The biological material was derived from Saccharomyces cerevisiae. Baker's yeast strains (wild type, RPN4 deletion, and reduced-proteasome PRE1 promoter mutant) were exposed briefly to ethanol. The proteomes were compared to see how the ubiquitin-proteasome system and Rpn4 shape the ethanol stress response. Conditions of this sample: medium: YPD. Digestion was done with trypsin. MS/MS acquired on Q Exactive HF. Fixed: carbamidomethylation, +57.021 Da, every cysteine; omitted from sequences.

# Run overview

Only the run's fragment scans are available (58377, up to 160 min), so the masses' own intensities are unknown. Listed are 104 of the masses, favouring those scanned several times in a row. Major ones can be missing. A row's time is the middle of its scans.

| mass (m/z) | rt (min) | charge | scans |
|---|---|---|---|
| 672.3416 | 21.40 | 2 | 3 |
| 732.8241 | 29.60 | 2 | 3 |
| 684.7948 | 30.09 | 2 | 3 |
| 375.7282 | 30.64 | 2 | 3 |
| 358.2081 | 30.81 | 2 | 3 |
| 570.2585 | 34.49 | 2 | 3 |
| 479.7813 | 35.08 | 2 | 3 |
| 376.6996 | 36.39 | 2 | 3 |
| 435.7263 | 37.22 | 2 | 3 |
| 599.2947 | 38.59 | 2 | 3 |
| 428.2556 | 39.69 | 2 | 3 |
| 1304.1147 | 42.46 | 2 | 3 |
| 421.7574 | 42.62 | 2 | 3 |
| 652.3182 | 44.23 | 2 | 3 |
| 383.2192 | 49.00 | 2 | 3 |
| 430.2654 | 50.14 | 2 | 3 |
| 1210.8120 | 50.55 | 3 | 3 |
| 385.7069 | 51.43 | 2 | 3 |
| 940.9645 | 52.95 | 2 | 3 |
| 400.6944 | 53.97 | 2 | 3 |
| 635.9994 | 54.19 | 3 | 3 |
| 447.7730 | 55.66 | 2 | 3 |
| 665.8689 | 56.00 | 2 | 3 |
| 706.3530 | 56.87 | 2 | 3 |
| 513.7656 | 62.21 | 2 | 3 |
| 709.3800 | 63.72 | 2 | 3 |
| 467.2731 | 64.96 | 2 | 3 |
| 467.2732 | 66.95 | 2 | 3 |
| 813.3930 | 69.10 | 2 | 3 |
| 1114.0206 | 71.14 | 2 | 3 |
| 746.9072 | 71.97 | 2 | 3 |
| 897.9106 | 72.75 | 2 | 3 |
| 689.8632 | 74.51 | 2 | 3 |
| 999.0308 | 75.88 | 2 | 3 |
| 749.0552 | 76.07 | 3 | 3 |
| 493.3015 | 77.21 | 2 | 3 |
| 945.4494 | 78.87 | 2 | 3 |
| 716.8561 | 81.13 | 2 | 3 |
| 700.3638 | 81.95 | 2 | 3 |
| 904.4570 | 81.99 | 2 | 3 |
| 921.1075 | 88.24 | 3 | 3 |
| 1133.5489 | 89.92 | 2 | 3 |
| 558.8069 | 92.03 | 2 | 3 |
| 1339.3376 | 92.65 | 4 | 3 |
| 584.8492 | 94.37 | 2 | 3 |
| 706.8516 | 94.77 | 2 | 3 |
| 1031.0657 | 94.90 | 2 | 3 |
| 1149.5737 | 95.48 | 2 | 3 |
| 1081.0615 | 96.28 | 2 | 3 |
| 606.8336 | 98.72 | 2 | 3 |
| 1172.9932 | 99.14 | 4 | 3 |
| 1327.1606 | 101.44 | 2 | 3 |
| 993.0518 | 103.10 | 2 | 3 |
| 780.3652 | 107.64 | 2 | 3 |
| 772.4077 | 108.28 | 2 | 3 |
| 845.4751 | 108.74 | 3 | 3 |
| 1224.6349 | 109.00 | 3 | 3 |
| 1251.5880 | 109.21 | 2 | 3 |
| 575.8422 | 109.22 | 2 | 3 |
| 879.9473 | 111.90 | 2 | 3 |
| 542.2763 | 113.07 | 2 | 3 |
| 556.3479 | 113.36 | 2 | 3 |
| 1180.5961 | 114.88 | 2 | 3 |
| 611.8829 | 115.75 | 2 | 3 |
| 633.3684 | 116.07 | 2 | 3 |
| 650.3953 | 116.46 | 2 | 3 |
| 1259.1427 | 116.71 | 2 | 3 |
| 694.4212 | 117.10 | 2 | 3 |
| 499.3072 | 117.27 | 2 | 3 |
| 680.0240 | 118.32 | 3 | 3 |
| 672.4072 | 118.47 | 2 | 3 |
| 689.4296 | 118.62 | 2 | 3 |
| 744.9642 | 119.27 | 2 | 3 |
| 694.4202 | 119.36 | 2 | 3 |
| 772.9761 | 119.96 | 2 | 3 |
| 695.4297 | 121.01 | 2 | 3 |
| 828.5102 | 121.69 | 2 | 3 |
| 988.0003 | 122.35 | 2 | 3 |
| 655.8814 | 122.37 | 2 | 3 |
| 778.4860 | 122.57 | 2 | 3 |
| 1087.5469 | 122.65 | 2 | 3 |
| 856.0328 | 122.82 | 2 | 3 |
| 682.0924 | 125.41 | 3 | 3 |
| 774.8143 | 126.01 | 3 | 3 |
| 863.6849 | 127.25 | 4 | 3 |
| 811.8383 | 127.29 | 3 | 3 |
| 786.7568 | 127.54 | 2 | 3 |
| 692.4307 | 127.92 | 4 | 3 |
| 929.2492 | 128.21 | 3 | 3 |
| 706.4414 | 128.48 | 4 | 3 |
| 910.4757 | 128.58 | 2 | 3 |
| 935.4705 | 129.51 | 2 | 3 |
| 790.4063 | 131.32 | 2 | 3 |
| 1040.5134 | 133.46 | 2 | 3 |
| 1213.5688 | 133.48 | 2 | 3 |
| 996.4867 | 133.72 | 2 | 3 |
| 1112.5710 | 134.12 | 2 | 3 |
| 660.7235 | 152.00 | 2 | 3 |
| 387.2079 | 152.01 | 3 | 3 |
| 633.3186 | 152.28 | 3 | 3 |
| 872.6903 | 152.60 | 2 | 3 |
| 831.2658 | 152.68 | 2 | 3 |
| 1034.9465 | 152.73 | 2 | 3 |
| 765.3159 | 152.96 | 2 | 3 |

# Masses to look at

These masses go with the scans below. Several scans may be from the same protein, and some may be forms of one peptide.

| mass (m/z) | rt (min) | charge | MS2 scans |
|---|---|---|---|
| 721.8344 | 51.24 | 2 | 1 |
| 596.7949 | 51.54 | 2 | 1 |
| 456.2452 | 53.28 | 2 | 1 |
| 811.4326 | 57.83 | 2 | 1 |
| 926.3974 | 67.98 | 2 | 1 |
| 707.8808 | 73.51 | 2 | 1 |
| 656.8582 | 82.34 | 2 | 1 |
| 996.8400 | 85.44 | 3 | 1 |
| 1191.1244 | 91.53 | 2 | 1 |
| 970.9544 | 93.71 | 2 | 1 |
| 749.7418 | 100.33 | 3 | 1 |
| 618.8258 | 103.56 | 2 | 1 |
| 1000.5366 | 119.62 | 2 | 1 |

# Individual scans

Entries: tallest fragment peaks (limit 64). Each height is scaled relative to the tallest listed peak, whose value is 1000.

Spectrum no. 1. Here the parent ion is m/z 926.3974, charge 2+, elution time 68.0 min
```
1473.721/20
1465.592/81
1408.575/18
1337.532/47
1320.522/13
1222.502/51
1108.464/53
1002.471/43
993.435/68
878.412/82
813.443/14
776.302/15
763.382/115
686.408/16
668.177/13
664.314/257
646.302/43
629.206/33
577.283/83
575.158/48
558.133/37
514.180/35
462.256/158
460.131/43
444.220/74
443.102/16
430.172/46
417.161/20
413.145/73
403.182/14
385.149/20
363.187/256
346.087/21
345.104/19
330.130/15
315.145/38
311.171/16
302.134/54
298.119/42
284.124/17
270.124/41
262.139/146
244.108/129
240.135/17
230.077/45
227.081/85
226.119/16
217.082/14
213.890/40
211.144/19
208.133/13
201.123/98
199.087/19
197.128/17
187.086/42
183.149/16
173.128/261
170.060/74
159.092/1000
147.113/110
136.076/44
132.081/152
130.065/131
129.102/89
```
Peptide call: SLWGADNDDDVSDVTDK
Confidence: high, 99%
Not ruled out: none
Source protein: Sphingolipid long chain base-responsive protein LSP1 (LSP1, Q12230)
Annotated peaks: 159.092 W immonium | 173.128 a2 | 664.314 y6 | 363.187 y3 | 462.256 y4 | 262.139 y2 | 244.108 internal WG | 763.382 y7 | 147.113 y1 | 201.123 b2 | 129.102 y1-H2O | 577.283 y5 | 878.412 y8 | 1465.592 y14 | 444.220 b4 | 993.435 y9 | 302.134 internal DVS | 1108.464 y10 | 1222.502 y11 | 1337.532 y12 | 430.172 internal WGAD | 230.077 internal DN | 646.302 y6-H2O | 460.131 internal DNDD | 315.145 internal WGA | 346.087 internal DDD | 417.161 internal DDVS | 345.104 internal DND | 1408.575 y13 | 284.124 internal DVS-H2O | 330.130 internal DDV | 217.082 internal TD | 403.182 internal SDVT

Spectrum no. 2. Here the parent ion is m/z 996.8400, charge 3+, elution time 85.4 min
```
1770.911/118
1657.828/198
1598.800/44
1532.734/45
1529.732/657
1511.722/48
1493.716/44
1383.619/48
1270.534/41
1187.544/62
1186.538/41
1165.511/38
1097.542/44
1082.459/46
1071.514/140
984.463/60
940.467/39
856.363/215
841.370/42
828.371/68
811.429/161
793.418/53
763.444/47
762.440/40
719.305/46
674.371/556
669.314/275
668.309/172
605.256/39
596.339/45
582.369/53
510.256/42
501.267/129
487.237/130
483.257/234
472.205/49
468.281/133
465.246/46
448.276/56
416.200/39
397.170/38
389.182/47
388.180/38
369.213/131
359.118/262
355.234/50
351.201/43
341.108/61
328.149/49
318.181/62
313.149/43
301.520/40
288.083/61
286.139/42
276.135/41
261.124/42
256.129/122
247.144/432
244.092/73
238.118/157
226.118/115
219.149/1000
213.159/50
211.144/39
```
Peptide call: FVADGDIGSGSVIIKPFVDMEHPETSIK
Confidence: fairly high, 90%
Not ruled out: none
Source protein: Proliferating cell nuclear antigen (POL30, P15873)
Annotated peaks: 219.149 a2 | 1529.732 y13 | 674.371 y6 | 247.144 b2 | 359.118 internal ADGD | 1657.828 y14 | 811.429 y7 | 1071.514 y9 | 1770.911 y15 | 244.092 internal ADG | 318.181 b3 | 288.083 internal DGD | 448.276 y4 | 793.418 y7-H2O | 213.159 internal VI | 328.149 internal PET | 1511.722 y13-H2O | 719.305 internal PFVDME | 286.139 internal VAD | 1186.538 y10 | 605.256 b6 | 940.467 y8

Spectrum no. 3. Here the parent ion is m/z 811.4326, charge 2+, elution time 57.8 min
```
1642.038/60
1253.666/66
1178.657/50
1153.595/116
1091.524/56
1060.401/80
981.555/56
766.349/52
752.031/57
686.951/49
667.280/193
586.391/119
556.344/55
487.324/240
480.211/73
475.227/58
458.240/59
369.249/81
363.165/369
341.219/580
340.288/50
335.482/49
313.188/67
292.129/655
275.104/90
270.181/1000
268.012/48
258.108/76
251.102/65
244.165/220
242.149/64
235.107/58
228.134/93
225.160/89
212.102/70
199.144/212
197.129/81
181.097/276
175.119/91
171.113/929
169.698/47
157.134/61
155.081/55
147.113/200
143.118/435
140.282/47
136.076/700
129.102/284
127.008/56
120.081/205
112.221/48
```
Peptide call: YQAIQSFLDSKPPK
Confidence: fairly high, 90%
Not ruled out: none
Source protein: Urea amidolyase (DUR1,2, P32528)
Annotated peaks: 136.076 Y immonium | 292.129 b2 | 341.219 y3 | 363.165 b3 | 129.102 y1-H2O | 244.165 y2 | 120.081 F immonium | 147.113 y1 | 275.104 b2-NH3 | 313.188 internal QAI | 458.240 b4-H2O | 556.344 y5

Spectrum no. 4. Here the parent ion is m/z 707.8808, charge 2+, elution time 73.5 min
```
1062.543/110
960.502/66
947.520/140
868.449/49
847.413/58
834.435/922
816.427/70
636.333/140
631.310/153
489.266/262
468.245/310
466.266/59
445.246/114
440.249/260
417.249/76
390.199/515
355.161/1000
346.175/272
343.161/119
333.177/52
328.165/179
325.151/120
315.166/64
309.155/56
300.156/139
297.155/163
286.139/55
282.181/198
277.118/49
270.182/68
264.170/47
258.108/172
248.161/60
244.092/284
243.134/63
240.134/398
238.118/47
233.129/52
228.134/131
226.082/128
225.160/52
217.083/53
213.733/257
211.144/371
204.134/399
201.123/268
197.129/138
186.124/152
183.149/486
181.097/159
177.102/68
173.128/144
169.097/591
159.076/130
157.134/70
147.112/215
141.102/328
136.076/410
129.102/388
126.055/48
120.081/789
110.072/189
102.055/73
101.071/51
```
Peptide call: LPAADIPTFVGEGK
Confidence: high, 99%
Not ruled out: none
Source protein: ATP phosphoribosyltransferase (HIS1, P00498)
Annotated peaks: 355.161 internal PAAD | 834.435 y8 | 120.081 F immonium | 390.199 y4 | 183.149 a2 | 204.134 y2 | 240.134 internal PAA | 129.102 y1-H2O | 211.144 b2 | 468.245 b5 | 244.092 internal GEG | 346.175 internal PTF | 489.266 y5 | 440.249 a5 | 147.112 y1 | 282.181 b3 | 328.165 internal PTF-H2O | 258.108 internal AAD | 631.310 internal PTFVGE | 186.124 y2-H2O | 636.333 y6 | 947.520 y9 | 300.156 internal ADI | 226.082 internal GEG-H2O | 343.161 internal VGEG | 445.246 internal PTFV | 1062.543 y10 | 102.055 E immonium | 816.427 y8-H2O | 315.166 y3-H2O | 286.139 internal VGE | 333.177 y3 | 264.170 b3-H2O

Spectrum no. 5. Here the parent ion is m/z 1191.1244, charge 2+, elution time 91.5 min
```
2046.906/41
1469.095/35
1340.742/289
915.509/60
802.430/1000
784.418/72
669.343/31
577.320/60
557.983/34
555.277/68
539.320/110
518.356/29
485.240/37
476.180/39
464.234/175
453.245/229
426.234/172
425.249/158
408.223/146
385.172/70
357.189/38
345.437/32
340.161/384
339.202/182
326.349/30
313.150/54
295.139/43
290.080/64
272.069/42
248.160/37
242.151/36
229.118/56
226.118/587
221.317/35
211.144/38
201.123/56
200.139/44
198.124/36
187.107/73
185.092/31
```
Peptide call: SVECLPQNIPQSLIPQISETK
Confidence: fairly high, 90%
Not ruled out: none
Source protein: Urea amidolyase (DUR1,2, P32528)
Annotated peaks: 802.430 y7 | 340.161 internal PQN | 1340.742 y12 | 453.245 internal LPQN | 339.202 internal LPQ | 464.234 y4 | 426.234 internal IPQS | 539.320 internal PQSLI | 187.107 b2 | 784.418 y7-H2O | 555.277 internal PQISE | 915.509 y8 | 577.320 y5 | 313.150 internal PQS | 295.139 internal PQS-H2O | 476.180 b4 | 248.160 y2

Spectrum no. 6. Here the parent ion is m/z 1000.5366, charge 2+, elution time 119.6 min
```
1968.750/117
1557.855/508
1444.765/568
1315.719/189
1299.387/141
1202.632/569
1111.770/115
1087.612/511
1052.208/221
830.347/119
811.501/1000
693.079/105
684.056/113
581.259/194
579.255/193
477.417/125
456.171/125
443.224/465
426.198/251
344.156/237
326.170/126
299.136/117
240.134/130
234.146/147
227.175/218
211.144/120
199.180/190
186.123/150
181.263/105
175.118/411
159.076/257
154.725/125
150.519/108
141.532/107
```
Peptide call: TGANVIEIDFEPLLELAR
Confidence: high, 99%
Not ruled out: none
Source protein: Urea amidolyase (DUR1,2, P32528)
Annotated peaks: 811.501 y7 | 1202.632 y10 | 1444.765 y12 | 1087.612 y9 | 1557.855 y13 | 443.224 b5 | 175.118 y1 | 159.076 b2 | 426.198 b5-NH3 | 344.156 b4 | 227.175 internal LL | 199.180 internal LL-CO | 1315.719 y11 | 211.144 internal PL

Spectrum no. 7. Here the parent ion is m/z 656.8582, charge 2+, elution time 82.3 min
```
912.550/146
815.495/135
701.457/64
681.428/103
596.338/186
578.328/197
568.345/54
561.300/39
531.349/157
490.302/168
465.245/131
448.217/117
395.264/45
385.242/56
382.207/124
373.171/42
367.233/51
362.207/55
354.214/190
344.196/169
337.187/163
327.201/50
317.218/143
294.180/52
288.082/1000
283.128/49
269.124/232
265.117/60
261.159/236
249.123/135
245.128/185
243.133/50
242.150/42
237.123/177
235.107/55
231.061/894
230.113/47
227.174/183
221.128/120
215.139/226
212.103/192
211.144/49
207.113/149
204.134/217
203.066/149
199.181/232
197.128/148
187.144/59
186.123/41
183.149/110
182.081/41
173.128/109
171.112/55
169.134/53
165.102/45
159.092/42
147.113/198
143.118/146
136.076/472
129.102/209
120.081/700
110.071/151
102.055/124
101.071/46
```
Peptide call: DDGLPNGITLIGK
Confidence: high, 99%
Not ruled out: none
Source protein: Urea amidolyase (DUR1,2, P32528)
Annotated peaks: 288.082 b3 | 231.061 b2 | 269.124 internal PNG | 204.134 y2 | 129.102 y1-H2O | 147.113 y1 | 596.338 internal PNGITL | 531.349 y5 | 203.066 a2 | 912.550 y9 | 317.218 y3 | 815.495 y8 | 382.207 internal GLPN | 701.457 y7 | 385.242 internal GITL | 186.123 y2-H2O

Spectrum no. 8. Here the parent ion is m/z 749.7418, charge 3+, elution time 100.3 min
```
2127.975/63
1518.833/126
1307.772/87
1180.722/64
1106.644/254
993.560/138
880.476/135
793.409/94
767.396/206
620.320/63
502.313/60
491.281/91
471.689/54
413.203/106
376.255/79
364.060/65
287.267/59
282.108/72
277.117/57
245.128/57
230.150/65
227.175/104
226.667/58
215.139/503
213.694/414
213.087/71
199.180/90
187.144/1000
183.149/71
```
Peptide call: TLIADNTPDSIILLFEDTKK
Confidence: fairly high, 90%
Not ruled out: none
Source protein: Proliferating cell nuclear antigen (POL30, P15873)
Annotated peaks: 187.144 a2 | 215.139 b2 | 1106.644 y9 | 767.396 y6 | 993.560 y8 | 880.476 y7 | 1518.833 y13 | 413.203 internal PDSI | 227.175 internal LI | 491.281 y4 | 199.180 internal LI-CO | 376.255 y3 | 213.087 internal PD | 230.150 internal TK | 620.320 y5 | 277.117 internal FE

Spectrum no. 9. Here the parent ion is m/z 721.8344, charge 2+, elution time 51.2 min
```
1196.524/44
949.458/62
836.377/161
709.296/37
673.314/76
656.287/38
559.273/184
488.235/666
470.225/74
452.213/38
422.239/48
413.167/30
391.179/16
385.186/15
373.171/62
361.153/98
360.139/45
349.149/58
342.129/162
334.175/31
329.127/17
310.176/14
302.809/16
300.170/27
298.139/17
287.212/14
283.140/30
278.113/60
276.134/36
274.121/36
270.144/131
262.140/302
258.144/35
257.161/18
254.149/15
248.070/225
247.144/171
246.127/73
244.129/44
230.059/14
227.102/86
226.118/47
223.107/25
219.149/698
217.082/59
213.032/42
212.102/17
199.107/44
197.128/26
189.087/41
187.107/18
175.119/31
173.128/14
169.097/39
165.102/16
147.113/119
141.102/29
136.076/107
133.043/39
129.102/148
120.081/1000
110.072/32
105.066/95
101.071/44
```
Peptide call: FVSCIYNAPEDK
Confidence: high, 99%
Not ruled out: none
Source protein: ATP phosphoribosyltransferase (HIS1, P00498)
Annotated peaks: 120.081 F immonium | 219.149 a2 | 488.235 y4 | 262.140 y2 | 248.070 internal SC | 559.273 y5 | 247.144 b2 | 342.129 internal PED | 836.377 y7 | 129.102 y1-H2O | 147.113 y1 | 136.076 Y immonium | 361.153 internal SCI | 227.102 internal PE | 673.314 y6 | 470.225 y4-H2O | 246.127 internal CI-CO | 949.458 y8 | 373.171 y3-H2O | 278.113 internal YN | 349.149 internal YNA | 244.129 y2-H2O | 1196.524 y10 | 199.107 internal PE-CO | 169.097 internal AP | 133.043 C(cam) immonium | 656.287 y6-NH3 | 274.121 internal CI | 334.175 b3 | 283.140 internal NAP | 413.167 internal APED | 141.102 internal AP-CO | 187.107 internal VS | 298.139 internal APE | 391.179 y3 | 230.059 internal SC-H2O

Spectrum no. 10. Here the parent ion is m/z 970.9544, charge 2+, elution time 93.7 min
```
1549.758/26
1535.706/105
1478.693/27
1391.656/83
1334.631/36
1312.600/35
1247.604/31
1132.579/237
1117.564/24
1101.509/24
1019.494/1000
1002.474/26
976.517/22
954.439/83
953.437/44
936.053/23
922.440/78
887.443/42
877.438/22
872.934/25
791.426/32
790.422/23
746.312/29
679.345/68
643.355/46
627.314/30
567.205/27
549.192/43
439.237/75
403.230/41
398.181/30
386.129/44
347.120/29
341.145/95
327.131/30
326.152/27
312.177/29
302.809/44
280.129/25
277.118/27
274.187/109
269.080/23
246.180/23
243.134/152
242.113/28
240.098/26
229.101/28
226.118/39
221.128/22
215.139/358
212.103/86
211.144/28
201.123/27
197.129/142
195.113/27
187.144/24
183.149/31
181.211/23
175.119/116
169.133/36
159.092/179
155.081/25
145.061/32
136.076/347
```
Peptide call: ELYGSGSDIPGWFEEVR
Confidence: high, 99%
Not ruled out: none
Source protein: Serine/threonine-protein kinase SKY1 (SKY1, Q03656)
Annotated peaks: 1019.494 y8 | 215.139 a2 | 136.076 Y immonium | 1132.579 y9 | 159.092 W immonium | 243.134 b2 | 175.119 y1 | 274.187 y2 | 1535.706 y14 | 1391.656 y12 | 922.440 y7 | 679.345 y5 | 403.230 y3 | 1334.631 y11 | 145.061 internal GS | 1247.604 y10 | 183.149 internal IP-CO | 746.312 internal PGWFEE | 347.120 internal SGSD | 211.144 internal IP | 277.118 internal FE | 1478.693 y13 | 1002.474 y8-NH3 | 155.081 internal PG

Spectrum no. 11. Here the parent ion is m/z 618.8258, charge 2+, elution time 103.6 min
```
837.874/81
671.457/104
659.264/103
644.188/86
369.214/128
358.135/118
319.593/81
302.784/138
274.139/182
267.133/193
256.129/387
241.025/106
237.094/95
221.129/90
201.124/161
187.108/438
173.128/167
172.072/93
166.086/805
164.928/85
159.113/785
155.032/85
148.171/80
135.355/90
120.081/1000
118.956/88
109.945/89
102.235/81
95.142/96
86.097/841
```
Peptide call: SVSILNGADITF
Confidence: medium, 75%
Not ruled out: none
Source protein: ATP phosphoribosyltransferase (HIS1, P00498), if the peptide is right
Annotated peaks: 120.081 F immonium | 86.097 L/I immonium | 166.086 y1 | 159.113 a2 | 187.108 b2 | 256.129 b3-H2O | 267.133 y2 | 274.139 b3 | 173.128 internal SI-CO | 201.124 internal SI | 369.214 b4-H2O | 358.135 internal NGAD | 172.072 internal NG

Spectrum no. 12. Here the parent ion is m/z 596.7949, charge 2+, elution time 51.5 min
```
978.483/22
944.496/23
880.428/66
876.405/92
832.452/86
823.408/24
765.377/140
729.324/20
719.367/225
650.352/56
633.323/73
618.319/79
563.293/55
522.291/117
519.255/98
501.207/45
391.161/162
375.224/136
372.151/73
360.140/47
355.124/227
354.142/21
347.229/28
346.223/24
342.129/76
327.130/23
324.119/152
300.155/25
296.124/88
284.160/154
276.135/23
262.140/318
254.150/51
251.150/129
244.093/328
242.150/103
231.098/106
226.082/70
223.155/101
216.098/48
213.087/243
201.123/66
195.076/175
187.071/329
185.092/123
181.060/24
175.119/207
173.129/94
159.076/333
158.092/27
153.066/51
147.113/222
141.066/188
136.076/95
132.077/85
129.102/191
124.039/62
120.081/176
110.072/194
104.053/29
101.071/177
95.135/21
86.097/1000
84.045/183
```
Peptide call: GELQDQFIDK
Confidence: high, 99%
Not ruled out: none
Source protein: Sphingolipid long chain base-responsive protein LSP1 (LSP1, Q12230)
Annotated peaks: 86.097 L/I immonium | 159.076 a2 | 187.071 b2 | 262.140 y2 | 147.113 y1 | 129.102 y1-H2O | 84.045 E-H2O immonium | 101.071 Q immonium | 120.081 F immonium | 391.161 internal DQF | 765.377 y6 | 375.224 y3 | 522.291 y4 | 876.405 y7-NH3 | 633.323 y5-NH3 | 372.151 internal QDQ | 650.352 y5 | 300.155 b3

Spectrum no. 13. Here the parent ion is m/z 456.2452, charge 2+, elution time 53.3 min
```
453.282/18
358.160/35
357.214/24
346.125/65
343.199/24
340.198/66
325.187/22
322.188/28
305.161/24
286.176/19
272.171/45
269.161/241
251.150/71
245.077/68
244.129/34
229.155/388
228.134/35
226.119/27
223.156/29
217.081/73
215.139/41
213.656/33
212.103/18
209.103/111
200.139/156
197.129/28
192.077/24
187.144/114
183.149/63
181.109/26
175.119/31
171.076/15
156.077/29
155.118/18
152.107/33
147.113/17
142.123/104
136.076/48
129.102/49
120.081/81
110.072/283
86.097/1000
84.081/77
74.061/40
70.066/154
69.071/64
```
Peptide call: ITDEIAHL
Confidence: medium, 65%
Not ruled out: none
Source protein: Sphingolipid long chain base-responsive protein LSP1 (LSP1, Q12230), if the peptide is right
Annotated peaks: 86.097 L/I immonium | 110.072 H immonium | 269.161 y2 | 187.144 a2 | 209.103 internal AH | 217.081 internal TD | 251.150 y2-H2O | 245.077 internal DE | 340.198 y3 | 346.125 internal TDE | 215.139 b2 | 74.061 T immonium | 358.160 internal DEI | 197.129 b2-H2O | 322.188 y3-H2O | 181.109 internal AH-CO | 453.282 y4

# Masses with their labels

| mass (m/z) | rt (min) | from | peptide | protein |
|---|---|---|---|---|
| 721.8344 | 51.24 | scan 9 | FVSCIYNAPEDK | HIS1 |
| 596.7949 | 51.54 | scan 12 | GELQDQFIDK | LSP1 |
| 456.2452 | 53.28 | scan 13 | ITDEIAHL (uncertain) | LSP1, if the peptide is right |
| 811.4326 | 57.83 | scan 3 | YQAIQSFLDSKPPK | DUR1,2 |
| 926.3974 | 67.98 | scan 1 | SLWGADNDDDVSDVTDK | LSP1 |
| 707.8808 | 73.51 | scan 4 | LPAADIPTFVGEGK | HIS1 |
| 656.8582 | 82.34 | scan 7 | DDGLPNGITLIGK | DUR1,2 |
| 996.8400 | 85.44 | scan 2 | FVADGDIGSGSVIIKPFVDMEHPETSIK | POL30 |
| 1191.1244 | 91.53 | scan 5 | SVECLPQNIPQSLIPQISETK | DUR1,2 |
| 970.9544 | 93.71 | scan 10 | ELYGSGSDIPGWFEEVR | SKY1 |
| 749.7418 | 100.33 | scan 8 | TLIADNTPDSIILLFEDTKK | POL30 |
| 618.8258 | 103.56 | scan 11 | SVSILNGADITF (uncertain) | HIS1, if the peptide is right |
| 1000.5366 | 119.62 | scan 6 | TGANVIEIDFEPLLELAR | DUR1,2 |

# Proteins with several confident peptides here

- Scans 1 and 12: 2 peptides of Sphingolipid long chain base-responsive protein LSP1 (LSP1, Q12230). These scans cover residues 87-103 and 112-121 of its 341 residues. Scan 13 may belong here too.
- Scans 2 and 8: 2 peptides of Proliferating cell nuclear antigen (POL30, P15873). These scans cover residues 89-108 and 169-196 of its 258 residues.
- Scans 3, 5, 6 and 7: 4 peptides of Urea amidolyase (DUR1,2, P32528). These scans cover residues 293-310, 322-335, 429-441 and 1239-1259 of its 1835 residues.
- Scans 4 and 9: 2 peptides of ATP phosphoribosyltransferase (HIS1, P00498). These scans cover residues 57-70 and 225-236 of its 297 residues. Scan 11 may belong here too.